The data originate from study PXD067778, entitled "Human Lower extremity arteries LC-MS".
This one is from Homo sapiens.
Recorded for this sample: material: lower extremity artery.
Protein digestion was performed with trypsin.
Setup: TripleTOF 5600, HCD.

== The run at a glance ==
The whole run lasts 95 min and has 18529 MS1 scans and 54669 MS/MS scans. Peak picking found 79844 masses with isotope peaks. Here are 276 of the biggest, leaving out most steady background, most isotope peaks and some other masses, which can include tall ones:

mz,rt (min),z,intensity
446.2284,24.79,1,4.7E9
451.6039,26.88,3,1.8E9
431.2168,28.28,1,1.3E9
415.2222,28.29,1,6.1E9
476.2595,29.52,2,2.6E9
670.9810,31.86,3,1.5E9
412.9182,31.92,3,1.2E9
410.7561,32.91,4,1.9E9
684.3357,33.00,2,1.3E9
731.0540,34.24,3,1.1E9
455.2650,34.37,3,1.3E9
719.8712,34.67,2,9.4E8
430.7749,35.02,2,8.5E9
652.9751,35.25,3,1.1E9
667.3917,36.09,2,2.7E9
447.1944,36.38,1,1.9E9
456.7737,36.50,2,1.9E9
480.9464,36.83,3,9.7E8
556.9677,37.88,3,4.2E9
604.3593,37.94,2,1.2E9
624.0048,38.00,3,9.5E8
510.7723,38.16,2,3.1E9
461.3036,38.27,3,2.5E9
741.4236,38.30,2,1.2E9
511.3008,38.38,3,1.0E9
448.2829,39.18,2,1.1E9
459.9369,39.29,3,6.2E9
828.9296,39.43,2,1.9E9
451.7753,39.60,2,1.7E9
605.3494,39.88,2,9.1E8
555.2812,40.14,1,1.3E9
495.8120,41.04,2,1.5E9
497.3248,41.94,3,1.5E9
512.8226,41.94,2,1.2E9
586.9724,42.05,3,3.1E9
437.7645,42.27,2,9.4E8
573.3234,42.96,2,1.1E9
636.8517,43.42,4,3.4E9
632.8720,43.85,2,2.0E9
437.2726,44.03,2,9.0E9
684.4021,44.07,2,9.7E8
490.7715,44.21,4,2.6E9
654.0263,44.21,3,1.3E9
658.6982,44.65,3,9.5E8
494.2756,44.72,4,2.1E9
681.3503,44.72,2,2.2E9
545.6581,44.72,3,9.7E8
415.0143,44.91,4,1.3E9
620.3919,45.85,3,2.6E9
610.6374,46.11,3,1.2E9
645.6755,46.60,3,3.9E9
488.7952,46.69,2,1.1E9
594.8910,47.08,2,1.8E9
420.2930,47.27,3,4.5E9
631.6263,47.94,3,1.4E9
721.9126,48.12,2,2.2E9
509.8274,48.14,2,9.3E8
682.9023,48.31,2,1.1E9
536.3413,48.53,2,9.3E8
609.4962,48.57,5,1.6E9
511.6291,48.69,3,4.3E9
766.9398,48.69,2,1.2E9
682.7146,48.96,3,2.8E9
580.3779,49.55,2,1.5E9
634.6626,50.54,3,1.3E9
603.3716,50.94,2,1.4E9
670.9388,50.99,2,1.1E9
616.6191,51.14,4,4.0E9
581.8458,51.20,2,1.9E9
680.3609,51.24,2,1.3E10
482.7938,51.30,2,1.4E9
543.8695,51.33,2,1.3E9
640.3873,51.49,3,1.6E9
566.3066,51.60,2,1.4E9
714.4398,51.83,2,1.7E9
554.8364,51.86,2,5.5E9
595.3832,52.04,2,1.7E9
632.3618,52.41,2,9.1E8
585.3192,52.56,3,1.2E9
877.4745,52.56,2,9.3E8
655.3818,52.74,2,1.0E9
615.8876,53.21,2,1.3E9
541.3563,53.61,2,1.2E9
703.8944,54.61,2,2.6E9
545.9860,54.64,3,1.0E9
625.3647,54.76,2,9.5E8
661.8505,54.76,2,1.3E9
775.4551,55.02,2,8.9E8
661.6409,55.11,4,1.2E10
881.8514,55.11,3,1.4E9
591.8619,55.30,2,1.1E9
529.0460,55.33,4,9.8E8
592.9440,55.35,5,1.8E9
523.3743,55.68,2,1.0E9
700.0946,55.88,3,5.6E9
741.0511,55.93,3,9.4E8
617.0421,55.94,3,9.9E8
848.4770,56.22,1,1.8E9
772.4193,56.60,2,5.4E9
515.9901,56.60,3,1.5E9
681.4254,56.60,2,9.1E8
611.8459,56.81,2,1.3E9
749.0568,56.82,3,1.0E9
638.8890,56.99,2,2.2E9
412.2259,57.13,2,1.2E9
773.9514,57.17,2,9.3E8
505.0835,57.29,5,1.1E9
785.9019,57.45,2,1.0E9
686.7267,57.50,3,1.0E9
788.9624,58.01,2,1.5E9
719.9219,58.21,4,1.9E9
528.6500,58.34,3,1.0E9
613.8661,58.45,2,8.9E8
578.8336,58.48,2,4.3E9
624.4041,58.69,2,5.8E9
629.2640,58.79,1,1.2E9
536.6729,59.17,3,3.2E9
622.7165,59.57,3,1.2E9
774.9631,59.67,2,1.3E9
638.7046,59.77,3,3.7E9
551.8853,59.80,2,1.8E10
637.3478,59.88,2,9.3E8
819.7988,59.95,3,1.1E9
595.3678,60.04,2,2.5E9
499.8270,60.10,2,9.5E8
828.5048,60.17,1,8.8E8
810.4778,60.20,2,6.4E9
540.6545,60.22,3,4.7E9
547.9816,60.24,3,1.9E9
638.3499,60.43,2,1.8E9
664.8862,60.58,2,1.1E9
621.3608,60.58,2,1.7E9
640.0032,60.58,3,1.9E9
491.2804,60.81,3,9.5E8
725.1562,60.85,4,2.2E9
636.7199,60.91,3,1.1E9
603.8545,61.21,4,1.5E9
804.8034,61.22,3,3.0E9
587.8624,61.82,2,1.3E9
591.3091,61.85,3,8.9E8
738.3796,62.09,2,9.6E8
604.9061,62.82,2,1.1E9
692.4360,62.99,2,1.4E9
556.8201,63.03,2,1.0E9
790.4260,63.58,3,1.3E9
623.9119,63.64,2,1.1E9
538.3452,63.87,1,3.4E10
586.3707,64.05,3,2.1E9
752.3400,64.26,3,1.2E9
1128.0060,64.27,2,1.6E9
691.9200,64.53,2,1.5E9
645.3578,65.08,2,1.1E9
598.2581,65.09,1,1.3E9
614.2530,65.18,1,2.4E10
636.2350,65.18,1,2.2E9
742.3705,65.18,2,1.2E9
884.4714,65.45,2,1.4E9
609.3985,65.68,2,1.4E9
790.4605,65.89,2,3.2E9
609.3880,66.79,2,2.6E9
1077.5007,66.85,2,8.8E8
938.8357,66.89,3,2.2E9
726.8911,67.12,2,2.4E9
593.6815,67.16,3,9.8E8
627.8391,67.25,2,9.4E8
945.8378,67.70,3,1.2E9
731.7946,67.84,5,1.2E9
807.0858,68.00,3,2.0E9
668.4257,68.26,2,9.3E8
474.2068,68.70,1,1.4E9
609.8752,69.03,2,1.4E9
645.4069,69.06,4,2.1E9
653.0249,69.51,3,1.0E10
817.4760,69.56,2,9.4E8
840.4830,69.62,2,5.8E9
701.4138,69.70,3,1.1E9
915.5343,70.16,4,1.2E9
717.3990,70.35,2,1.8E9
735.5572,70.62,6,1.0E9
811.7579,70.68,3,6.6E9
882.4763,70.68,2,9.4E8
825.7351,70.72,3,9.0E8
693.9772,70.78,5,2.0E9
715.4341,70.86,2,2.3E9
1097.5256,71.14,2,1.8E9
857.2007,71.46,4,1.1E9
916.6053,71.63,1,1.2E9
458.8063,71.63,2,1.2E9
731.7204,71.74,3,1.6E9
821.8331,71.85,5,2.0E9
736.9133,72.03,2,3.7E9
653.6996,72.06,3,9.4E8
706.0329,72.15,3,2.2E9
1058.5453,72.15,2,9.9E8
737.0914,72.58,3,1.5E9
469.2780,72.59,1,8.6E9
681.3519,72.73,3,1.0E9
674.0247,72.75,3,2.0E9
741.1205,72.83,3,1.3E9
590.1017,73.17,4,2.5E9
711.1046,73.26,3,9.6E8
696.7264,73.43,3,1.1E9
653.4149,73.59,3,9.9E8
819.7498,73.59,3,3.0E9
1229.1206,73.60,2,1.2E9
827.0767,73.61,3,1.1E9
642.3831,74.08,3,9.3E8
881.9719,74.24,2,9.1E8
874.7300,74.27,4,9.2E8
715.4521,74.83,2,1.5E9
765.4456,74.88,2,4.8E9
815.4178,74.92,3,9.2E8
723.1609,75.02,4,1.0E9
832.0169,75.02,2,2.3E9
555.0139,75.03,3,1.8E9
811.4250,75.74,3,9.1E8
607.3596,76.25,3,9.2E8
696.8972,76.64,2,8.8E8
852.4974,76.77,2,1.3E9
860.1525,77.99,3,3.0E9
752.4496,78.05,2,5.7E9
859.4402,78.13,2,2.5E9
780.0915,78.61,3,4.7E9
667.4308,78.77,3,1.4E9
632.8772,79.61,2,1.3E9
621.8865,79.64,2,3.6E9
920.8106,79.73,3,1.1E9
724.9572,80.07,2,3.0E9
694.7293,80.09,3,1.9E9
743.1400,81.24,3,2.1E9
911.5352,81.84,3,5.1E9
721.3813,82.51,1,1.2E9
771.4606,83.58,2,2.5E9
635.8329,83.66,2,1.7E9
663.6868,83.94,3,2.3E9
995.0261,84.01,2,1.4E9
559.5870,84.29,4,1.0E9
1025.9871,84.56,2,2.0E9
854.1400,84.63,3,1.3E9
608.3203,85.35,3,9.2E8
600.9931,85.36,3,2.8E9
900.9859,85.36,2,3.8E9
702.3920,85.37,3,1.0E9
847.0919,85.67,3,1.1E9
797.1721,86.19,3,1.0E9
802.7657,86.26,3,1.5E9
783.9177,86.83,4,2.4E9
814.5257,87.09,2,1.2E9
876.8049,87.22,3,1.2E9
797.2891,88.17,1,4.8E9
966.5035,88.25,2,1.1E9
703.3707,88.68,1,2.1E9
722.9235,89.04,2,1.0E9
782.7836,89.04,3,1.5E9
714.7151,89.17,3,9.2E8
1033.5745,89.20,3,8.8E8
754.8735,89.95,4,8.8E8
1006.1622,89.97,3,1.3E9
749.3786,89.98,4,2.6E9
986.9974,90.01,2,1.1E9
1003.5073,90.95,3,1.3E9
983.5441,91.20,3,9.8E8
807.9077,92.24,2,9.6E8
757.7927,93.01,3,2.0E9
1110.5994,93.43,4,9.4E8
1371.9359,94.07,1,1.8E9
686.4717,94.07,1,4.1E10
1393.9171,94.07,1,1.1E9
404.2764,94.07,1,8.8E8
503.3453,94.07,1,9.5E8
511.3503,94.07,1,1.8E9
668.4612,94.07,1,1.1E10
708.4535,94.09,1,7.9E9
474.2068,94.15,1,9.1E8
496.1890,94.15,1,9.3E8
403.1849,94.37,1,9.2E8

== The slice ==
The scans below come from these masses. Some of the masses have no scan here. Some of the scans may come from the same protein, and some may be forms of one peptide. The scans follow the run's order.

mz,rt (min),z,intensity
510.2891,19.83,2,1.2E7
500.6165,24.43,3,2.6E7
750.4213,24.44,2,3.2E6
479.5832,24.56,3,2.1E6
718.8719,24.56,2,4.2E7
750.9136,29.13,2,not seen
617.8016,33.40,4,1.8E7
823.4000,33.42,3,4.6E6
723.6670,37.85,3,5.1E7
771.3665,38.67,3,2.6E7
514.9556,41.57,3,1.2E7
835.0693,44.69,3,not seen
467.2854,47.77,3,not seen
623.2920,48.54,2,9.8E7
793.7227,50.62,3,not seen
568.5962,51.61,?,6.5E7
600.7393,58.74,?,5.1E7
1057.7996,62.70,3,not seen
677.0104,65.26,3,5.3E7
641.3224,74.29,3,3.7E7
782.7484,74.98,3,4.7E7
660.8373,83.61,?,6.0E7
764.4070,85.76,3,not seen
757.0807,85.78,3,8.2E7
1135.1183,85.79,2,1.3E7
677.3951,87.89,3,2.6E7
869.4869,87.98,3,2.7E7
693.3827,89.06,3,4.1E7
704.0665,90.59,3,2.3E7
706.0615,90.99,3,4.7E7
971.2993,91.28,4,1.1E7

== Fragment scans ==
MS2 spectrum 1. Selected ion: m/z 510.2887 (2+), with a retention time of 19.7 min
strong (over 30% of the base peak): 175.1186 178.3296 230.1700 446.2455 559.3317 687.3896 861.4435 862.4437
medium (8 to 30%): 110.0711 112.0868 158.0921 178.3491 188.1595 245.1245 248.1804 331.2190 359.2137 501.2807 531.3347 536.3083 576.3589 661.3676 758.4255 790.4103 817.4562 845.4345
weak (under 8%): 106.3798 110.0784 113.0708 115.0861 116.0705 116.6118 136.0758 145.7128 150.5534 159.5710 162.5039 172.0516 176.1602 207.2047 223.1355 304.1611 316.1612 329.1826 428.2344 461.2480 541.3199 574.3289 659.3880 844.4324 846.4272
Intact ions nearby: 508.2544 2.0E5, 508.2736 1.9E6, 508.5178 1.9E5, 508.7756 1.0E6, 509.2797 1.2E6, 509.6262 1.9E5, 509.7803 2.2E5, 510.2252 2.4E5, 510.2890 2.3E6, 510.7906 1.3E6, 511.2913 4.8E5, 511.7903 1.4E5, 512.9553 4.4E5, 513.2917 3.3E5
Peptide matches:
1. (+229.16)-ESIQASR (99%)
From: Basement membrane-specific heparan sulfate proteoglycan core protein (HSPG2, P98160) (or a close relative)
Fragment assignments: 112.0868: R-17 immonium, 158.0921: y1-17, 175.1186: y1, 230.1700: intact tag, 245.1245: y2-17, 316.1612: y3-17, 329.1826: int(SIQ), 331.2190: a1, 359.2137: b1, 428.2344: b2-18, 446.2455: b2, 461.2480: y4, 501.2807: parent-18^2, 531.3347: a3, 541.3199: b3-18, 559.3317: b3, 574.3289: y5, 661.3676: y6, 687.3896: b4, 758.4255: b5

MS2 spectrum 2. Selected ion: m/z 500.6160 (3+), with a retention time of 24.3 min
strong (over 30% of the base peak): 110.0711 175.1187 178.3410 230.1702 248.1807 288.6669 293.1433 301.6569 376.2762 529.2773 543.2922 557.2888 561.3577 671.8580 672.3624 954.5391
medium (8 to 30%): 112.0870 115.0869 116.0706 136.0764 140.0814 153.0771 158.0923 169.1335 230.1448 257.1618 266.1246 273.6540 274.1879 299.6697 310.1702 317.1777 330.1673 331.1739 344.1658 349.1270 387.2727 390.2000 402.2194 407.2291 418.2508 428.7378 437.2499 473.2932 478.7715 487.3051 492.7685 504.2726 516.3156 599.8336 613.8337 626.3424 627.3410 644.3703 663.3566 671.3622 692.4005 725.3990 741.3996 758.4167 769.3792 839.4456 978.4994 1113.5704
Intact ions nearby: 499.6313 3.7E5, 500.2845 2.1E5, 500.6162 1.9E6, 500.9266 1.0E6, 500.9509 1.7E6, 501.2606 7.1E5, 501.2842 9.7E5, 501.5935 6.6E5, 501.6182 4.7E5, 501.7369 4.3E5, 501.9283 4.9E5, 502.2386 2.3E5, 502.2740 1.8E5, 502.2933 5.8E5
Peptide matches:
1. (+229.16)-C(+57.02)RPVNQEIVR (99%)
From: Basement membrane-specific heparan sulfate proteoglycan core protein (HSPG2, P98160)
Fragment assignments: 112.0870: R-17 immonium, 158.0923: y1-17, 175.1187: y1, 230.1702: intact tag, 257.1618: y2-17, 273.6540: b2^2, 274.1879: y2, 387.2727: y3, 390.2000: b1, 428.7378: b5^2, 492.7685: b6^2, 516.3156: y4, 529.2773: b2-17, 557.2888: b7^2, 613.8337: b8^2, 644.3703: y5, 725.3990: b4-17, 758.4167: y6, 839.4456: b5-17, 954.5391: y8, 1113.5704: b7

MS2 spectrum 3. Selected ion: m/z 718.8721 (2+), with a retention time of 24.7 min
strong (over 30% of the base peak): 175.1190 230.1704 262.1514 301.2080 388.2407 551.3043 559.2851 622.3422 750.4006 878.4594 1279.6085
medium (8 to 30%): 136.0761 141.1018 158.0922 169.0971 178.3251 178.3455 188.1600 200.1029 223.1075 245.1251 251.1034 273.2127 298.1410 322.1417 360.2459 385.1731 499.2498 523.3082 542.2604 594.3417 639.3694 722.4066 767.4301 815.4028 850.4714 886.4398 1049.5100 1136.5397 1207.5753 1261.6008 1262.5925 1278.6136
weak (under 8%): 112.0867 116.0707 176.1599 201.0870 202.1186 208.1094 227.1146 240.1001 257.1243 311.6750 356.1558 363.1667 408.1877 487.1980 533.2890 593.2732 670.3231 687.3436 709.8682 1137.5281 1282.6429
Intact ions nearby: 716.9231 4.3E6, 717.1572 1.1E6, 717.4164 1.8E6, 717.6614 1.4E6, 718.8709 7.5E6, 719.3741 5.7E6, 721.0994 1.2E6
Peptide matches:
1. (+229.16)-ASYAQQPAESR (99%)
From: Basement membrane-specific heparan sulfate proteoglycan core protein (HSPG2, P98160)
Fragment assignments: 112.0867: R-17 immonium, 136.0761: Y immonium, 141.1018: int(PA-28), 158.0922: y1-17, 169.0971: int(PA), 175.1190: y1, 200.1029: int(AQ), 201.0870: int(AE), 223.1075: int(SY-28), 230.1704: intact tag, 245.1251: y2-17, 251.1034: int(SY), 257.1243: int(QQ), 262.1514: y2, 273.2127: a1, 298.1410: int(PAE), 301.2080: b1, 322.1417: int(SYA), 360.2459: a2, 363.1667: int(YAQ), 385.1731: int(PAES), 388.2407: b2, 523.3082: a3, 533.2890: b3-18, 542.2604: y5-17, 551.3043: b3, 559.2851: y5, 622.3422: b4, 670.3231: y6-17, 687.3436: y6, 709.8682: parent-18^2, 722.4066: a5, 750.4006: b5, 815.4028: y7, 878.4594: b6, 886.4398: y8, 1049.5100: y9, 1136.5397: y10

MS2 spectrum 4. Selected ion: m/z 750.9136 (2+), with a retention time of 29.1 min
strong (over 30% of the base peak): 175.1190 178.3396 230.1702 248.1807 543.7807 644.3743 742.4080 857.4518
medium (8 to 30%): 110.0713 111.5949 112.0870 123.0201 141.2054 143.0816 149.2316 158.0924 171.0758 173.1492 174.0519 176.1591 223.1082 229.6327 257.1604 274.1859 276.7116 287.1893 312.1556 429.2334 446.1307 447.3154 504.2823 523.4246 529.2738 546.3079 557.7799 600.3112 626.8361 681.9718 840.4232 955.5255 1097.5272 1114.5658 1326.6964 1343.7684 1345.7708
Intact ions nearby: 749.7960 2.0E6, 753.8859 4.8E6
Relative to scan 2, the neutral mass is about 0.99 Da heavier. Shared peaks include scan 2's y1, y2 and y5. Shifted by that mass, divided by the ion's charge: that scan's b5^2 to 429.2334, b7 to 1114.5658, b7^2 to 557.7799, y8 to 955.5255.
Peptide matches:
1. (+229.16)-C(+57.02)RPVN(+0.98)QEIVR (99%)
From: Basement membrane-specific heparan sulfate proteoglycan core protein (HSPG2, P98160)
Fragment assignments: 112.0870: R-17 immonium, 158.0924: y1-17, 175.1190: y1, 230.1702: intact tag, 257.1604: y2-17, 274.1859: y2, 312.1556: int(PVN(+0.98)), 429.2334: b5^2, 529.2738: b2-17, 546.3079: b2, 557.7799: b7^2, 644.3743: y5, 742.4080: parent-17^2, 840.4232: b5-17, 857.4518: b5, 955.5255: y8, 1097.5272: b7-17, 1114.5658: b7, 1326.6964: b9

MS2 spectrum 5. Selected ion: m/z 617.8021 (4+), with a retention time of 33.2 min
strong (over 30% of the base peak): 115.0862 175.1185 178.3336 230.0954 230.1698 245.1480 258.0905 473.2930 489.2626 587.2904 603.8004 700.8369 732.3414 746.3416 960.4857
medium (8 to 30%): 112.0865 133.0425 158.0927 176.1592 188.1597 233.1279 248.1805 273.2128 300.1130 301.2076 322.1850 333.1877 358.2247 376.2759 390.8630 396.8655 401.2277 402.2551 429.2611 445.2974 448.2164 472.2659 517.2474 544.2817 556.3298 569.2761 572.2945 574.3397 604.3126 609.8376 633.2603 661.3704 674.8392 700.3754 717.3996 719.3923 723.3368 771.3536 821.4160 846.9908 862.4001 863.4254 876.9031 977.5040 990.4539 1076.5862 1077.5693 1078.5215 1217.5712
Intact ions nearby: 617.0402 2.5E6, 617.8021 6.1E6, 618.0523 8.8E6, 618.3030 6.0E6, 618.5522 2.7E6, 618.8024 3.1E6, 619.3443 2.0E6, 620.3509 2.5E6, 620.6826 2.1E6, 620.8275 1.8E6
Peptide matches:
1. (+229.16)-ATATSC(+57.02)RPC(+57.02)PC(+57.02)PYIDASRR (99%)
From: Basement membrane-specific heparan sulfate proteoglycan core protein (HSPG2, P98160)
Fragment assignments: 112.0865: R-17 immonium, 133.0425: C(cam) immonium, 158.0927: y1-17, 175.1185: y1, 230.0954: int(PC(+57.02)-28), 230.1698: intact tag, 245.1480: y4^2, 258.0905: int(PC(+57.02)), 273.2128: a1, 301.2076: b1, 401.2277: y3-17, 402.2551: b2, 445.2974: a3, 472.2659: y4-17, 473.2930: b3, 556.3298: b4-18, 569.2761: y9^2, 574.3397: b4, 587.2904: y5-17, 604.3126: y5, 661.3704: b5, 700.3754: y6-17, 717.3996: y6, 723.3368: y18^3, 746.3416: b11^2, 960.4857: b7-17, 977.5040: b7, 990.4539: b15^2, 1217.5712: b9-17

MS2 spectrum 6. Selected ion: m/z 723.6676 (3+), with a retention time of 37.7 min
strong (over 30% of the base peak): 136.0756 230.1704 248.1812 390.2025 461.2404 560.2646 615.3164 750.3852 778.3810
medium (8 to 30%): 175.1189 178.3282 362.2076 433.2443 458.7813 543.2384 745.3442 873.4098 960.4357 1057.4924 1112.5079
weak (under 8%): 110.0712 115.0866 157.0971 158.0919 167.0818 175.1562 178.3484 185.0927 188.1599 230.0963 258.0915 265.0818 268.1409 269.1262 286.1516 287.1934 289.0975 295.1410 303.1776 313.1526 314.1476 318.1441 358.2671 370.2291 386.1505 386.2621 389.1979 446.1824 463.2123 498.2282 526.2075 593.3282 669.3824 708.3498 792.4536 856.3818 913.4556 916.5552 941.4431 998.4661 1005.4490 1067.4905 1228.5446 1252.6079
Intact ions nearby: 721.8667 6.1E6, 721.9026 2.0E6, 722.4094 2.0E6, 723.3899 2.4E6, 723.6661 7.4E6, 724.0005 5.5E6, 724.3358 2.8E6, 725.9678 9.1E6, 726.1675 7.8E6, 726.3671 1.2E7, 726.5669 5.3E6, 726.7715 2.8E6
Peptide matches:
1. (+229.16)-C(+57.02)APGYYGNPSQGQPC(+57.02)QR (99%)
From: Basement membrane-specific heparan sulfate proteoglycan core protein (HSPG2, P98160)
Fragment assignments: 136.0756: Y immonium, 157.0971: int(PS-28), 158.0919: y1-17, 167.0818: int(PS-18), 175.1189: y1, 185.0927: int(PS), 230.0963: int(PC(+57.02)-28), 230.1704: intact tag, 258.0915: int(PC(+57.02)), 269.1262: int(GNP), 286.1516: y2-17, 289.0975: int(C(+57.02)Q), 295.1410: int(PSQ-18), 303.1776: y2, 313.1526: int(PSQ), 314.1476: int(QGQ), 318.1441: int(PGY), 362.2076: a1, 386.1505: int(QPC(+57.02)), 390.2025: b1, 433.2443: a2, 446.1824: y3-17, 461.2404: b2, 463.2123: y3, 543.2384: y4-17, 560.2646: y4, 615.3164: b4, 745.3442: y6, 750.3852: a5, 778.3810: b5, 856.3818: y7-17, 873.4098: y7, 941.4431: b6, 960.4357: y8, 998.4661: b7, 1057.4924: y9, 1112.5079: b8, 1228.5446: y11

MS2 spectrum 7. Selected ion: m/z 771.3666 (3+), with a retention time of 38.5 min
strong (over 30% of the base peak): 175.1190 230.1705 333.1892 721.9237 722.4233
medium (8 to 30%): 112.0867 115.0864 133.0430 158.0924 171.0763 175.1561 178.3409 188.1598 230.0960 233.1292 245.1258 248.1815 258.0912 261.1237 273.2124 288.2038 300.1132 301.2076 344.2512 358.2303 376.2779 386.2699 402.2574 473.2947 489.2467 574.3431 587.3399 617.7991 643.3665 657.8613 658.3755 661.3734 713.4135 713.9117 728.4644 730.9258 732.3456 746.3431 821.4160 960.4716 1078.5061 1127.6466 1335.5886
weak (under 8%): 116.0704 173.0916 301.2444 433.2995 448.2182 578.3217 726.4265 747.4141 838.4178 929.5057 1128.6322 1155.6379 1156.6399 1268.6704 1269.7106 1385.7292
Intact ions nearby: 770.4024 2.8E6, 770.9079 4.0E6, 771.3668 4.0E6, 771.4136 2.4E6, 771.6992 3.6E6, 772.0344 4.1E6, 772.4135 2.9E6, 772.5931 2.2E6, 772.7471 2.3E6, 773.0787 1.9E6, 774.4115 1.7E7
Compared with scan 5, the neutral mass is about 156.10 Da lighter. Recurring here: that scan's b1, b2, b3, b4, b5, b11^2 and y1. Moved by the same mass: that scan's b7 to 821.4160 (b6 here), y5 to 448.2182 (y4 here).
Peptide matches:
1. (+229.16)-ATATSC(+57.02)RPC(+57.02)PC(+57.02)PYIDASR (99%)
From: Basement membrane-specific heparan sulfate proteoglycan core protein (HSPG2, P98160)
Fragment assignments: 112.0867: R-17 immonium, 133.0430: C(cam) immonium, 158.0924: y1-17, 175.1190: y1, 230.1705: intact tag, 245.1258: y2-17, 273.2124: a1, 301.2076: b1, 333.1892: y3, 402.2574: b2, 448.2182: y4, 473.2947: b3, 574.3431: b4, 617.7991: b9^2, 643.3665: b5-18, 661.3734: b5, 746.3431: b11^2, 821.4160: b6, 960.4716: b7-17, 1078.5061: y9, 1335.5886: y11

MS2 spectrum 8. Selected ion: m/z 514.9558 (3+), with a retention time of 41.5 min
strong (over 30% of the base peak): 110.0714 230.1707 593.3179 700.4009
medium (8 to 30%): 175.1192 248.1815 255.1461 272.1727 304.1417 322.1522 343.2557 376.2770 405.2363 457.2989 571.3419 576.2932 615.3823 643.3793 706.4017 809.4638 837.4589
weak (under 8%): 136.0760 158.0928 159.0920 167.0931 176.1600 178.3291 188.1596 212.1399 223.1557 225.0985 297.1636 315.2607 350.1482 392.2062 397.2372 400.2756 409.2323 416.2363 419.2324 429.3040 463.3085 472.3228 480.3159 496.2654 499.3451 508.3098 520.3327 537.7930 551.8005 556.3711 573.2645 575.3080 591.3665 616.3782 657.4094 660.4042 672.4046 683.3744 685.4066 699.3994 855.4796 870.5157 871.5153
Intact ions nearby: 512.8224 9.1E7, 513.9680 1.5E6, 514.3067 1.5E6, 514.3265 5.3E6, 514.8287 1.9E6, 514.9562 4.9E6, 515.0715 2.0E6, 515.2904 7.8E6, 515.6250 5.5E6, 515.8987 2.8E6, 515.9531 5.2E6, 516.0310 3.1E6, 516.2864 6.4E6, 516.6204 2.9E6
Peptide matches:
1. (+229.16)-LNWGHIPSHPR (99%)
From: Basement membrane-specific heparan sulfate proteoglycan core protein (HSPG2, P98160)
Fragment assignments: 110.0714: H immonium, 158.0928: y1-17, 159.0920: W immonium, 175.1192: y1, 225.0985: int(SH), 230.1707: intact tag, 255.1461: y2-17, 272.1727: y2, 297.1636: y5^2, 304.1417: int(PSH-18), 315.2607: a1, 322.1522: int(PSH), 343.2557: b1, 392.2062: y3-17, 409.2323: y3, 419.2324: b5^2, 429.3040: a2, 457.2989: b2, 496.2654: y4, 575.3080: y5-18, 576.2932: y5-17, 593.3179: y5, 615.3823: a3, 643.3793: b3, 672.4046: a4, 683.3744: b4-17, 700.4009: b4, 706.4017: y6, 809.4638: a5, 837.4589: b5

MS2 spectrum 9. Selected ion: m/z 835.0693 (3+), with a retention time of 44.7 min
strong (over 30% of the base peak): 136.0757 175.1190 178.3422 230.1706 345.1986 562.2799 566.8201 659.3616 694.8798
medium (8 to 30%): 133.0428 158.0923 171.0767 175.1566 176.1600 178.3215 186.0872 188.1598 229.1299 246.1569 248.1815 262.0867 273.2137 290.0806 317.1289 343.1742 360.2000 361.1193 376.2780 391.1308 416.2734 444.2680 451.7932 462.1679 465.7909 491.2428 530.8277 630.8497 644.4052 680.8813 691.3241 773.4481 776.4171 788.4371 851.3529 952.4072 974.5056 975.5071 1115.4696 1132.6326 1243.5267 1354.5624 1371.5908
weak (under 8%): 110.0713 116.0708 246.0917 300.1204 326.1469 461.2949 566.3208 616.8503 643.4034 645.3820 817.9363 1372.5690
Peptide matches:
1. (+229.16)-DVK(+229.16)ESDQGAYTC(+57.02)EAMNAR (99%)
From: Basement membrane-specific heparan sulfate proteoglycan core protein (HSPG2, P98160)
Fragment assignments: 133.0428: C(cam) immonium, 136.0757: Y immonium, 158.0923: y1-17, 175.1190: y1, 186.0872: int(QG), 229.1299: y2-17, 230.1706: intact tag, 246.0917: int(MN), 246.1569: y2, 262.0867: int(TC(+57.02)), 290.0806: int(C(+57.02)E), 317.1289: int(AMN), 343.1742: y3-17, 345.1986: b1, 360.2000: y3, 361.1193: int(C(+57.02)EA), 391.1308: int(TC(+57.02)E), 416.2734: a2, 444.2680: b2, 462.1679: int(TC(+57.02)EA), 465.7909: b4^2, 491.2428: y4, 562.2799: y5, 566.8201: b6^2, 630.8497: b7^2, 659.3616: b8^2, 691.3241: y6, 694.8798: b9^2, 776.4171: b10^2, 817.9363: b11-18^2, 851.3529: y7, 952.4072: y8, 1115.4696: y9, 1132.6326: b6, 1243.5267: y11, 1354.5624: y12-17, 1371.5908: y12

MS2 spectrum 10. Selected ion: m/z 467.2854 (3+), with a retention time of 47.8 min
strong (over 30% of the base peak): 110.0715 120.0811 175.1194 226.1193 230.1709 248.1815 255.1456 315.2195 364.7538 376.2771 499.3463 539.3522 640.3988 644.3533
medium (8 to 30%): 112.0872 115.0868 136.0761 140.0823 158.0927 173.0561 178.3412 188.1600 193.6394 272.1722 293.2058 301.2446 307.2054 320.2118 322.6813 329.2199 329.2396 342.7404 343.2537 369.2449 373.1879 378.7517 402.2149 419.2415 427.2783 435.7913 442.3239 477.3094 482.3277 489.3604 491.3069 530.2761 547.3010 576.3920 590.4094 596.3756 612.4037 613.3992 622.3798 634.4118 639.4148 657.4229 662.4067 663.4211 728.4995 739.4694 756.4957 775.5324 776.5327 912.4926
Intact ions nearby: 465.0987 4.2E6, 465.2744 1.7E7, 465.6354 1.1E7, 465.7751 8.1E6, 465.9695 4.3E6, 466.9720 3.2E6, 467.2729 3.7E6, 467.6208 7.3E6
Peptide matches:
1. (+229.16)-RLGTVPQFPR (99%)
From: Basement membrane-specific heparan sulfate proteoglycan core protein (HSPG2, P98160)
Fragment assignments: 112.0872: R-17 immonium, 120.0811: F immonium, 158.0927: y1-17, 175.1194: y1, 193.6394: b1^2, 226.1193: int(PQ), 230.1709: intact tag, 255.1456: y2-17, 272.1722: y2, 320.2118: b4-18^2, 322.6813: y5^2, 329.2199: b4^2, 373.1879: int(PQF), 378.7517: b5^2, 402.2149: y3-17, 419.2415: y3, 427.2783: b6^2, 482.3277: b2-17, 491.3069: b7^2, 530.2761: y4-17, 539.3522: b3-17, 547.3010: y4, 639.4148: b4-18, 640.3988: b4-17, 644.3533: y5, 657.4229: b4, 728.4995: a5, 739.4694: b5-17, 756.4957: b5

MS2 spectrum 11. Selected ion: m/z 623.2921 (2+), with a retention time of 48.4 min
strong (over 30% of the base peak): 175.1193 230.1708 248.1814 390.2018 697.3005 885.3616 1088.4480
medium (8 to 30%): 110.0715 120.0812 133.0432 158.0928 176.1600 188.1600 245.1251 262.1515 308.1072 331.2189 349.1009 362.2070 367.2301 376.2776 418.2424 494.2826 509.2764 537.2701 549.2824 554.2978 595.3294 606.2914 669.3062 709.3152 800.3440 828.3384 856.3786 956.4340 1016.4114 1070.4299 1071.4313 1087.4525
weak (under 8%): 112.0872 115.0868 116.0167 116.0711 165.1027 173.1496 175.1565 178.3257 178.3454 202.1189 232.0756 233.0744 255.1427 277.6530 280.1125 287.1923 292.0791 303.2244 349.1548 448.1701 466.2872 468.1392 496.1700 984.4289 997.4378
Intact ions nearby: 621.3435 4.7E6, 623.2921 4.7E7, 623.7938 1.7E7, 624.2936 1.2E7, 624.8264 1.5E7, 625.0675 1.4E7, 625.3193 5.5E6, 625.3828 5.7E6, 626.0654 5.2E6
Peptide matches:
1. (+229.16)-C(+57.02)FC(+57.02)MGVSR (99%)
From: Basement membrane-specific heparan sulfate proteoglycan core protein (HSPG2, P98160)
Fragment assignments: 112.0872: R-17 immonium, 120.0812: F immonium, 133.0432: C(cam) immonium, 158.0928: y1-17, 175.1193: y1, 230.1708: intact tag, 245.1251: y2-17, 262.1515: y2, 280.1125: int(FC(+57.02)-28), 292.0791: int(C(+57.02)M), 308.1072: int(FC(+57.02)), 349.1009: int(C(+57.02)MG), 362.2070: a1, 390.2018: b1, 418.2424: y4, 448.1701: int(C(+57.02)MGV), 496.1700: int(FC(+57.02)MG), 509.2764: a2, 537.2701: b2, 549.2824: y5, 669.3062: a3, 697.3005: b3, 709.3152: y6, 800.3440: a4, 828.3384: b4, 856.3786: y7, 885.3616: b5, 956.4340: a6, 984.4289: b6

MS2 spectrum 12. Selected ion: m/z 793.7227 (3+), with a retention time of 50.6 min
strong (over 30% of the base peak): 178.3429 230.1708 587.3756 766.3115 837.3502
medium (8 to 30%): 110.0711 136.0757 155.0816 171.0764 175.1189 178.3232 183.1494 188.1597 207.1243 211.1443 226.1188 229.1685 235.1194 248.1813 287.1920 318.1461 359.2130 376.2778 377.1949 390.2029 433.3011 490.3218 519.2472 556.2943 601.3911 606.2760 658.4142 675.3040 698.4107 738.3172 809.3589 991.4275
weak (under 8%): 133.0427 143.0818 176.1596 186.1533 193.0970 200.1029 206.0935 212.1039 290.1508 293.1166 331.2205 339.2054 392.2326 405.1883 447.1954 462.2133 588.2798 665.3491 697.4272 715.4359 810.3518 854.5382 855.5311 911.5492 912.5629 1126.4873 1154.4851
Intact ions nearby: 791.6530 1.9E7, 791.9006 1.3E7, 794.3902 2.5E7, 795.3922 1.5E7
Peptide matches:
1. (+229.16)-C(+57.02)ESC(+57.02)APGYEGNPIQPGGK(+229.16) (99%)
From: Basement membrane-specific heparan sulfate proteoglycan core protein (HSPG2, P98160)
Fragment assignments: 133.0427: C(cam) immonium, 136.0757: Y immonium, 212.1039: int(PGG), 226.1188: int(APG), 230.1708: intact tag, 318.1461: int(PGY), 339.2054: int(PIQ), 376.2778: y1, 390.2029: b1, 433.3011: y2, 490.3218: y3, 519.2472: b2, 587.3756: y4, 606.2760: b3, 698.4107: y5-17, 715.4359: y5, 738.3172: a4, 766.3115: b4, 809.3589: a5, 837.3502: b5, 991.4275: b7, 1126.4873: a8, 1154.4851: b8

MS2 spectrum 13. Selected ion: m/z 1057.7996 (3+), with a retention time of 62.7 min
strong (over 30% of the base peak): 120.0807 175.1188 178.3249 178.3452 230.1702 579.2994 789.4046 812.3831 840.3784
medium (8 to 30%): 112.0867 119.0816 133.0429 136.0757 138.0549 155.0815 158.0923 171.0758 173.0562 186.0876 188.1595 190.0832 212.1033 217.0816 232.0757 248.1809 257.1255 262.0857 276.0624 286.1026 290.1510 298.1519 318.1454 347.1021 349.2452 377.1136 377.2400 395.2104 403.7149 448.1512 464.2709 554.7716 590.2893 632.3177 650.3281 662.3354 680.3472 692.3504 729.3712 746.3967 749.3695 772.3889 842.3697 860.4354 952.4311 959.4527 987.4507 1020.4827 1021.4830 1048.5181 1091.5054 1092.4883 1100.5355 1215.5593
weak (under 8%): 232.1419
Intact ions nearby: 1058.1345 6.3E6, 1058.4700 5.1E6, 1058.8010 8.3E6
Peptide matches:
1. (+229.16)-FSDTC(+57.02)FLDTDGQATC(+57.02)DAC(+57.02)APGYTGRR (90%)
From: Basement membrane-specific heparan sulfate proteoglycan core protein (HSPG2, P98160)
Fragment assignments: 112.0867: R-17 immonium, 120.0807: F immonium, 133.0429: C(cam) immonium, 136.0757: Y immonium, 155.0815: int(PG), 158.0923: y1-17, 173.0562: int(DG), 175.1188: y1, 186.0876: int(GQ), 217.0816: int(DT), 230.1702: intact tag, 232.0757: int(AC(+57.02)), 257.1255: int(GQA), 262.0857: int(TC(+57.02)), 318.1454: int(PGY), 347.1021: int(C(+57.02)DA), 349.2452: a1, 377.1136: int(DTC(+57.02)), 377.2400: b1, 395.2104: y7-17^2, 403.7149: y7^2, 448.1512: int(ATC(+57.02)D), 464.2709: b2, 554.7716: y10^2, 579.2994: b3, 632.3177: int(PGYTGR), 662.3354: b4-18, 680.3472: b4, 692.3504: y6-17, 789.4046: y7-17, 812.3831: a5, 840.3784: b5, 842.3697: y15^2, 860.4354: y8-17, 959.4527: a6, 987.4507: b6, 1020.4827: y9-17, 1021.4830: y9-17+i, 1091.5054: y10-17, 1100.5355: b7, 1215.5593: b8

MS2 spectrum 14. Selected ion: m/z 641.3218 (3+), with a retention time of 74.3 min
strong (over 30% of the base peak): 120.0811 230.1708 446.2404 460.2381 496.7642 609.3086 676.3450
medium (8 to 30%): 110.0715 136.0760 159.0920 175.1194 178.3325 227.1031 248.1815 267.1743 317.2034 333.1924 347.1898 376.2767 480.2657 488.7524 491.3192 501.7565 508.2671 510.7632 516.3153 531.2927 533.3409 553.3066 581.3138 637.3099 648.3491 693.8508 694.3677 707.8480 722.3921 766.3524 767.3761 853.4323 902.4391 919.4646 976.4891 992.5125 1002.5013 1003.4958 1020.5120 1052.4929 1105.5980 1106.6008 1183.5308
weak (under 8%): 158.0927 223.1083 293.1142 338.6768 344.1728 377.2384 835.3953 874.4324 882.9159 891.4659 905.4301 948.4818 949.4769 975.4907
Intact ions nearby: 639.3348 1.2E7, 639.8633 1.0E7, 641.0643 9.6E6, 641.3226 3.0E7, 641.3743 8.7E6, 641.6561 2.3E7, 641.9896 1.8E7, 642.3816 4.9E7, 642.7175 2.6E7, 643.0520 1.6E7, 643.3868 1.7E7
Peptide matches:
1. (+229.16)-SYEIMFREEFWR (99%)
From: Basement membrane-specific heparan sulfate proteoglycan core protein (HSPG2, P98160)
Fragment assignments: 120.0811: F immonium, 136.0760: Y immonium, 158.0927: y1-17, 159.0920: W immonium, 175.1194: y1, 230.1708: intact tag, 317.2034: b1, 344.1728: y2-17, 480.2657: b2, 508.2671: y3, 581.3138: a3, 609.3086: b3, 637.3099: y4, 707.8480: b9^2, 722.3921: b4, 766.3524: y5, 853.4323: b5, 905.4301: y6-17, 1052.4929: y7-17, 1183.5308: y8-17

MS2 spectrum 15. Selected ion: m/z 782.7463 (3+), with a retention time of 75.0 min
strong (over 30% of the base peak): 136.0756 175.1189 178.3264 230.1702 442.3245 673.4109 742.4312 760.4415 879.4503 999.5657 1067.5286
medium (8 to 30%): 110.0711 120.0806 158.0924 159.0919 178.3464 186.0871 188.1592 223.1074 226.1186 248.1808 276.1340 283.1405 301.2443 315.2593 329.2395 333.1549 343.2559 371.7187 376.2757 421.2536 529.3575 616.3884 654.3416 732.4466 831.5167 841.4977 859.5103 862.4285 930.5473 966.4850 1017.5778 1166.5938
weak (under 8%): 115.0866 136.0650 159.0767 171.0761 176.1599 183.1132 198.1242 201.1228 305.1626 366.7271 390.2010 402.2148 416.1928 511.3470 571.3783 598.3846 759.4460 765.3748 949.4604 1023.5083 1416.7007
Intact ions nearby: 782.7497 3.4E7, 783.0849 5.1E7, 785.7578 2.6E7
Peptide matches:
1. (+229.16)-VISSGSVASYVTSPQGFQFR (99%)
From: Basement membrane-specific heparan sulfate proteoglycan core protein (HSPG2, P98160)
Fragment assignments: 120.0806: F immonium, 136.0756: Y immonium, 158.0924: y1-17, 159.0767: int(AS), 175.1189: y1, 183.1132: int(IS-18), 186.0871: int(QG), 198.1242: int(PQ-28), 201.1228: int(IS), 226.1186: int(PQ), 230.1702: intact tag, 276.1340: int(FQ), 283.1405: int(PQG), 301.2443: a1, 305.1626: y2-17, 329.2395: b1, 333.1549: int(QGF), 442.3245: b2, 511.3470: b3-18, 529.3575: b3, 616.3884: b4, 654.3416: y5, 673.4109: b5, 732.4466: a6, 742.4312: b6-18, 760.4415: b6, 765.3748: y6-17, 831.5167: a7, 841.4977: b7-18, 859.5103: b7, 862.4285: y7-17, 879.4503: y7, 930.5473: b8, 949.4604: y8-17, 966.4850: y8, 999.5657: b9-18, 1017.5778: b9, 1067.5286: y9, 1166.5938: y10, 1416.7007: y12

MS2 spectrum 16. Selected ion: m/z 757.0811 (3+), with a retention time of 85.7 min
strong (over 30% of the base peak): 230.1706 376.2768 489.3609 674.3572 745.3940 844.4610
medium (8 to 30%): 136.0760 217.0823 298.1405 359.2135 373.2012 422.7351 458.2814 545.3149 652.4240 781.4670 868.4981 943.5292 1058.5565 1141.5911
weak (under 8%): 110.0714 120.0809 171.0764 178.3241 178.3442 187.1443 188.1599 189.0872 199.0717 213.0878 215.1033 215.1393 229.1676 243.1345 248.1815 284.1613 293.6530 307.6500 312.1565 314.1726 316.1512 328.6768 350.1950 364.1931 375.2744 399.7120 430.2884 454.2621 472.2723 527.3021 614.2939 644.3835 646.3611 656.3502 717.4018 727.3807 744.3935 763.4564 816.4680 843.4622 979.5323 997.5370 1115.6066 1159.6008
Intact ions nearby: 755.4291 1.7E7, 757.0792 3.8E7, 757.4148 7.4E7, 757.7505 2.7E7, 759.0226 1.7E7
Peptide matches:
1. (+229.16)-EVSEAVVDTLESEYLK(+229.16) (99%)
From: Basement membrane-specific heparan sulfate proteoglycan core protein (HSPG2, P98160)
Fragment assignments: 136.0760: Y immonium, 187.1443: int(TL-28), 189.0872: int(SE-28), 199.0717: int(SE-18), 215.1033: int(VD), 215.1393: int(TL), 217.0823: int(SE), 230.1706: intact tag, 243.1345: int(LE), 298.1405: int(VSE-18), 314.1726: int(VVD), 316.1512: int(VSE), 359.2135: b1, 376.2768: y1, 430.2884: a2, 458.2814: b2, 489.3609: y2, 527.3021: b3-18, 545.3149: b3, 646.3611: a4, 652.4240: y3, 656.3502: b4-18, 674.3572: b4, 717.4018: a5, 727.3807: b5-18, 745.3940: b5, 763.4564: y4-18, 781.4670: y4, 816.4680: a6, 844.4610: b6, 868.4981: y5, 943.5292: b7, 979.5323: y6-18, 997.5370: y6, 1058.5565: b8, 1141.5911: b9-18, 1159.6008: b9

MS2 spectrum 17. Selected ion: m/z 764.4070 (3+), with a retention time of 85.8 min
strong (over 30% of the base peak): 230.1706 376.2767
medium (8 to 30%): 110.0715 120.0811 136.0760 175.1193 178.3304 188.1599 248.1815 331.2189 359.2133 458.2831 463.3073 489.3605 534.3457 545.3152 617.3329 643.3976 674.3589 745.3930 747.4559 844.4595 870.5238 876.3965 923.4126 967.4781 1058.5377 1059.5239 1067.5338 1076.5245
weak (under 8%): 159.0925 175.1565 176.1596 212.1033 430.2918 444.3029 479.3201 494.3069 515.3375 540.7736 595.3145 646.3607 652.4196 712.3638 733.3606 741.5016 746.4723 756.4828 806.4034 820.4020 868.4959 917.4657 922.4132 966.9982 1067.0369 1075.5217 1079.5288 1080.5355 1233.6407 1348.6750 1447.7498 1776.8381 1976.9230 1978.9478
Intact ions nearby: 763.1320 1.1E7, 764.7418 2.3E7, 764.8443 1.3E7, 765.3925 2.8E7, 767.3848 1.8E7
Against scan 16, this peptide measures about 21.98 Da heavier. Shared peaks include scan 16's b3, b4, b5, b6, b8, y1, y2 and y3.
Peptide matches:
1. (+229.16)-EVSEAVVDTLESEYLK(+229.16) with a sodium ion in place of a proton (+21.982 Da); the site is not settled (90%)
From: Basement membrane-specific heparan sulfate proteoglycan core protein (HSPG2, P98160)
Fragment assignments: 136.0760: Y immonium, 230.1706: intact tag, 331.2189: a1, 359.2133: b1, 376.2767: y1, 430.2918: a2, 458.2831: b2, 489.3605: y2, 545.3152: b3, 617.3329: y8^2, 646.3607: a4, 652.4196: y3, 674.3589: b4, 745.3930: b5, 844.4595: b6, 917.4657: y14^2, 966.9982: y15^2, 1058.5377: b8, 1233.6407: y8, 1348.6750: y9, 1447.7498: y10

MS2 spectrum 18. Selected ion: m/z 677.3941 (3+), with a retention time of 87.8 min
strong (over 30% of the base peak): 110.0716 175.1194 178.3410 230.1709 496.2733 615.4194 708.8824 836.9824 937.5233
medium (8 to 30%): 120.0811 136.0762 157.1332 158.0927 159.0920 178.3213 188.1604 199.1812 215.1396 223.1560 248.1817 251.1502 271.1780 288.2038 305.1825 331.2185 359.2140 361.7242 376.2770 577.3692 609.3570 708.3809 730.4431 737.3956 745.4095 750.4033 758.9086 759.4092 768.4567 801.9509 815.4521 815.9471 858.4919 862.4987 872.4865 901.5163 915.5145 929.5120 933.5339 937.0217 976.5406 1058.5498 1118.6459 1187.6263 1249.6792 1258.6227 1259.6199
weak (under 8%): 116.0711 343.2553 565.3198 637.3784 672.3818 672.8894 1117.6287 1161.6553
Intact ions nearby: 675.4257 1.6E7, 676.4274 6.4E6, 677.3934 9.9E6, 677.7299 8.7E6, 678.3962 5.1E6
Peptide matches: unknown

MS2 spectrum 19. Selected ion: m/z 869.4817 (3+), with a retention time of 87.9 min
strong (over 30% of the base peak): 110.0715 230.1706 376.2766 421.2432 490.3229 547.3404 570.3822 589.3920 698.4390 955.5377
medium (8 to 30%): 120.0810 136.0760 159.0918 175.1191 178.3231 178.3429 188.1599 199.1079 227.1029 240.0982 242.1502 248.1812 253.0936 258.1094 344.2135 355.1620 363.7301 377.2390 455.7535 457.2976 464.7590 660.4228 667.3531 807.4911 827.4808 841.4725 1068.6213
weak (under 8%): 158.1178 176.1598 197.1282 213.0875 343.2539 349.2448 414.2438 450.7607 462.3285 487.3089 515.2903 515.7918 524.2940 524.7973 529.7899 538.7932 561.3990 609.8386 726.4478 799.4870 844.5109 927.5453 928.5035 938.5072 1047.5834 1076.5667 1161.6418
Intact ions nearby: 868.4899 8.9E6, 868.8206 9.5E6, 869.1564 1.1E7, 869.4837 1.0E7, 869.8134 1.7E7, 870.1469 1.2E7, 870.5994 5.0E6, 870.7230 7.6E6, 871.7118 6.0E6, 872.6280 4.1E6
Peptide matches:
1. (+229.16)-FLVHDSFWALPEQFLGNK(+229.16) (99%)
From: Basement membrane-specific heparan sulfate proteoglycan core protein (HSPG2, P98160)
Fragment assignments: 110.0715: H immonium, 120.0810: F immonium, 159.0918: W immonium, 199.1079: int(PE-28), 227.1029: int(PE), 230.1706: intact tag, 240.0982: int(EQ-18), 253.0936: int(HD), 258.1094: int(EQ), 349.2448: a1, 355.1620: int(PEQ), 363.7301: b4^2, 376.2766: y1, 377.2390: b1, 421.2432: b5^2, 455.7535: b6-18^2, 462.3285: a2, 464.7590: b6^2, 490.3229: b2, 524.2940: y7-17^2, 547.3404: y3, 561.3990: a3, 589.3920: b3, 660.4228: y4, 726.4478: b4, 807.4911: y5, 841.4725: b5, 928.5035: b6, 1161.6418: y8

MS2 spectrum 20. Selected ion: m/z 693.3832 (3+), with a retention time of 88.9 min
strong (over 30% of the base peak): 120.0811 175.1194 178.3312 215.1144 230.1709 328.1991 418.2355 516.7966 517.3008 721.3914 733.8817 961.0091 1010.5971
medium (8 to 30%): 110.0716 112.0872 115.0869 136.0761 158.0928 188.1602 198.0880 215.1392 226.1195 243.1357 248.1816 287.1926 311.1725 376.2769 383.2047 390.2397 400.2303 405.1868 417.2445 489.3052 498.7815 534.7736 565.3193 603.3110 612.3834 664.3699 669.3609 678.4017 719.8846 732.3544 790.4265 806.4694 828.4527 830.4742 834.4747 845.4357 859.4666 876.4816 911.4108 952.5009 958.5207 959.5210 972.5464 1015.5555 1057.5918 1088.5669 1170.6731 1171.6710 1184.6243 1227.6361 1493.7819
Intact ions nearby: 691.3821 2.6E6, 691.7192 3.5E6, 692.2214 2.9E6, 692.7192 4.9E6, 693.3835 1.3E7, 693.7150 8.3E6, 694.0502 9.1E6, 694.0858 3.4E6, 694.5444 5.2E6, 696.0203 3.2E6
Peptide matches:
1. (+229.16)-GMVFGIPDGVLELVPQR with a sodium ion in place of a proton (+21.982 Da) (unlocalised) (90%)
From: Basement membrane-specific heparan sulfate proteoglycan core protein (HSPG2, P98160)
Fragment assignments: 112.0872: R-17 immonium, 120.0811: F immonium, 158.0928: y1-17, 175.1194: y1, 230.1709: intact tag, 287.1926: b1, 383.2047: y3-17, 390.2397: a2, 400.2303: y3, 418.2355: b2, 489.3052: a3, 517.3008: b3, 612.3834: y5, 664.3699: b4, 721.3914: b5, 834.4747: b6, 1010.5971: y9, 1227.6361: y11-17

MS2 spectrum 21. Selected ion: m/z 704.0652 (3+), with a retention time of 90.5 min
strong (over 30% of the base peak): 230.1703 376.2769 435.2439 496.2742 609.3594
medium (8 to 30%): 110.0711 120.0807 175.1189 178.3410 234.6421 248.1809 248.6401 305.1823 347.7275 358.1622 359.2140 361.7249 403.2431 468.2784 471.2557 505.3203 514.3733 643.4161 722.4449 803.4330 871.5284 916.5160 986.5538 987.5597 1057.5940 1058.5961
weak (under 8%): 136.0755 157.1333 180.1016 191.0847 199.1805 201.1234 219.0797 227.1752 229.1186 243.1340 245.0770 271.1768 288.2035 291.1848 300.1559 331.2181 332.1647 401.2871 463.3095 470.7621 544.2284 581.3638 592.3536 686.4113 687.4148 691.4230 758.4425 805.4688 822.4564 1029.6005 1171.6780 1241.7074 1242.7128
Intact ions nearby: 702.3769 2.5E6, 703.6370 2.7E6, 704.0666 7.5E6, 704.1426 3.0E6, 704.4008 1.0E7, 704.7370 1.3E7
Peptide matches:
1. (+229.16)-EHLLM(+15.99)ALADLDELLIR (99%)
From: Basement membrane-specific heparan sulfate proteoglycan core protein (HSPG2, P98160)
Fragment assignments: 110.0711: H immonium, 175.1189: y1, 191.0847: int(M(+15.99)A-28), 199.1805: int(LL-28), 201.1234: int(DL-28), 219.0797: int(M(+15.99)A), 227.1752: int(LL), 229.1186: int(DL), 230.1703: intact tag, 243.1340: int(EL), 245.0770: int(DE), 248.6401: b2^2, 271.1768: y2-17, 288.2035: y2, 300.1559: int(LAD), 305.1823: b3^2, 331.2181: a1, 332.1647: int(LM(+15.99)A), 358.1622: int(LDE), 359.2140: b1, 361.7249: b4^2, 401.2871: y3, 435.2439: b5^2, 468.2784: a2, 470.7621: b6^2, 496.2742: b2, 514.3733: y4, 581.3638: a3, 609.3594: b3, 643.4161: y5, 722.4449: b4, 758.4425: y6, 871.5284: y7, 986.5538: y8, 987.5597: y8+i, 1057.5940: y9, 1058.5961: y9+i, 1241.7074: y11, 1242.7128: y11+i
Apparently also in the isolation window: (+229.16)-LMNTNLIFIMVESK(+229.16) (3+), giving 376.2769: y1, 463.3095: y2, 592.3536: y3, 691.4230: y4, 803.4330: b5, 822.4564: y5, 916.5160: b6, 1029.6005: b7

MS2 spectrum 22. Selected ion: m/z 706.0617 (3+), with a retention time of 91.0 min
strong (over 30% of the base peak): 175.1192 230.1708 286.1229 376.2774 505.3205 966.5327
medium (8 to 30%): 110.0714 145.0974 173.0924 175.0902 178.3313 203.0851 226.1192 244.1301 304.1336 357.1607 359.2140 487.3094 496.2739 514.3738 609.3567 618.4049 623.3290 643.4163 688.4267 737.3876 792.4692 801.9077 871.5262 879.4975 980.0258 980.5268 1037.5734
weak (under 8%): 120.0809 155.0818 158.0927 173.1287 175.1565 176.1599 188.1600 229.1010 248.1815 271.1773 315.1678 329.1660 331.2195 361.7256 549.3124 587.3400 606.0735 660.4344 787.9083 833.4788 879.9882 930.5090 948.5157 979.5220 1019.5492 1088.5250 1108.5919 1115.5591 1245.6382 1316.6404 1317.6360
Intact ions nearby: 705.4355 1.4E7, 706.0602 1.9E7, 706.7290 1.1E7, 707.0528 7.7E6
Against scan 21, this peptide measures about 5.99 Da heavier. Recurring here: that scan's b1, b2, b3, b4^2, y1, y4, y5 and y7.
Peptide matches:
1. (+229.16)-EHLLMALADLDELLIR with a sodium ion in place of a proton (+21.982 Da) (unlocalised) (90%)
From: Basement membrane-specific heparan sulfate proteoglycan core protein (HSPG2, P98160)
Fragment assignments: 110.0714: H immonium, 158.0927: y1-17, 175.1192: y1, 230.1708: intact tag, 271.1773: y2-17, 331.2195: a1, 359.2140: b1, 361.7256: b4^2, 496.2739: b2, 514.3738: y4, 609.3567: b3, 623.3290: b9^2, 643.4163: y5, 737.3876: b11^2, 801.9077: b12^2, 871.5262: y7, 879.4975: y15^2, 1245.6382: b9

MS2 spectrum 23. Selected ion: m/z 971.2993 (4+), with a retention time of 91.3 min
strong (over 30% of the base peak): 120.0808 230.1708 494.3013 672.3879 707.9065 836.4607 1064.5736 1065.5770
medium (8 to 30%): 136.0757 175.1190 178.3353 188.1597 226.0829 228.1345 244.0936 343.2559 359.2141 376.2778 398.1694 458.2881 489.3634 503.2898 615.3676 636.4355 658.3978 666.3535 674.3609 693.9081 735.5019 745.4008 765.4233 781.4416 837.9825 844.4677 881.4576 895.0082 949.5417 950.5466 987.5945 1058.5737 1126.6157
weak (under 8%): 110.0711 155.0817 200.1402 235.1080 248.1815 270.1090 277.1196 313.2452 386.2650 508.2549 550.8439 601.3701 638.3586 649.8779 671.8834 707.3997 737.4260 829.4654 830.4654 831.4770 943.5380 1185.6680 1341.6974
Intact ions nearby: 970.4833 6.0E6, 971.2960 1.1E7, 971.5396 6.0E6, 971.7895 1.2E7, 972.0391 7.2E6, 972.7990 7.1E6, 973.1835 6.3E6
Peptide matches:
1. (+229.16)-EVSEAVVDTLESEYLK(+229.16)IPGDQ(+0.98)VVSVVFIK(+229.16) isolated at M+1 (65%)
2. (+229.16)-EVSEAVVDTLESEYLK(+229.16)IPGDQVVSVVFIK(+229.16) isolated at M+2 (25%)
The 1 Da shift has two readings: isotope or deamidation.
From: Basement membrane-specific heparan sulfate proteoglycan core protein (HSPG2, P98160)
Fragment assignments, assuming the first: 120.0808: F immonium, 136.0757: Y immonium, 230.1708: intact tag, 270.1090: int(PGD), 359.2141: b1, 376.2778: y1, 458.2881: b2, 489.3634: y2, 636.4355: y3, 674.3609: b4, 735.5019: y4, 745.4008: b5, 844.4677: b6, 943.5380: b7, 1058.5737: b8

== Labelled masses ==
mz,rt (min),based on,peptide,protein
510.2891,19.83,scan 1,(+229.16)-ESIQASR,HSPG2 (or a close relative)
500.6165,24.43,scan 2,(+229.16)-C(+57.02)RPVNQEIVR,HSPG2
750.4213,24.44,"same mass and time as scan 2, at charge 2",(+229.16)-C(+57.02)RPVNQEIVR,HSPG2
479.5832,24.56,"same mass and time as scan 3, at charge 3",(+229.16)-ASYAQQPAESR,HSPG2
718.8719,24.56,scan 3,(+229.16)-ASYAQQPAESR,HSPG2
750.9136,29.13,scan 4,(+229.16)-C(+57.02)RPVN(+0.98)QEIVR,HSPG2
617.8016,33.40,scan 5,(+229.16)-ATATSC(+57.02)RPC(+57.02)PC(+57.02)PYIDASRR,HSPG2
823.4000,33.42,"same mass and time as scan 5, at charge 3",(+229.16)-ATATSC(+57.02)RPC(+57.02)PC(+57.02)PYIDASRR,HSPG2
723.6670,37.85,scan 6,(+229.16)-C(+57.02)APGYYGNPSQGQPC(+57.02)QR,HSPG2
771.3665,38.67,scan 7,(+229.16)-ATATSC(+57.02)RPC(+57.02)PC(+57.02)PYIDASR,HSPG2
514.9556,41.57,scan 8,(+229.16)-LNWGHIPSHPR,HSPG2
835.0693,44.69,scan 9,(+229.16)-DVK(+229.16)ESDQGAYTC(+57.02)EAMNAR,HSPG2
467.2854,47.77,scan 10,(+229.16)-RLGTVPQFPR,HSPG2
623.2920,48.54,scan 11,(+229.16)-C(+57.02)FC(+57.02)MGVSR,HSPG2
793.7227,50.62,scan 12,(+229.16)-C(+57.02)ESC(+57.02)APGYEGNPIQPGGK(+229.16),HSPG2
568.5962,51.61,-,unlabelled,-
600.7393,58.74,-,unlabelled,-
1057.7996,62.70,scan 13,(+229.16)-FSDTC(+57.02)FLDTDGQATC(+57.02)DAC(+57.02)APGYTGRR,HSPG2
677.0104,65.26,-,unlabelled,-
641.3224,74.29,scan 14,(+229.16)-SYEIMFREEFWR,HSPG2
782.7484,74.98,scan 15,(+229.16)-VISSGSVASYVTSPQGFQFR,HSPG2
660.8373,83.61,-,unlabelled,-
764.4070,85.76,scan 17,"(+229.16)-EVSEAVVDTLESEYLK(+229.16), carrying a sodium ion in place of a proton (+21.982 Da) at an undetermined site",HSPG2
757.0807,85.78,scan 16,(+229.16)-EVSEAVVDTLESEYLK(+229.16),HSPG2
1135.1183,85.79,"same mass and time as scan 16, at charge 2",(+229.16)-EVSEAVVDTLESEYLK(+229.16),HSPG2
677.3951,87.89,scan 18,unlabelled,-
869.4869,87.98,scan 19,(+229.16)-FLVHDSFWALPEQFLGNK(+229.16),HSPG2
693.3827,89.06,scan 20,(+229.16)-GMVFGIPDGVLELVPQR + a sodium ion in place of a proton (+21.982 Da) (site open),HSPG2
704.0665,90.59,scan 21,(+229.16)-EHLLM(+15.99)ALADLDELLIR,HSPG2
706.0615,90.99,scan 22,"(+229.16)-EHLLMALADLDELLIR plus a sodium ion in place of a proton (+21.982 Da), site not determined",HSPG2
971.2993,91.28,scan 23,(+229.16)-EVSEAVVDTLESEYLK(+229.16)IPGDQ(+0.98)VVSVVFIK(+229.16) isolated at M+1 (uncertain),HSPG2

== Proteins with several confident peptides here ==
- Scans 1, 2, 3, 4, 5, 6, 7, 8, 9, 10, 11, 12, 13, 14, 15, 16, 17, 19, 20, 21, 22 and 23: 19 peptides of Basement membrane-specific heparan sulfate proteoglycan core protein (HSPG2, P98160). These scans cover residues 110-138, 168-197, 414-420, 442-452, 468-502, 589-606, 806-878, 924-931, 1091-1101, 1249-1265, 1458-1469 and 1479-1494 of its 4391 residues. 1 of the peptides could also come from a close relative.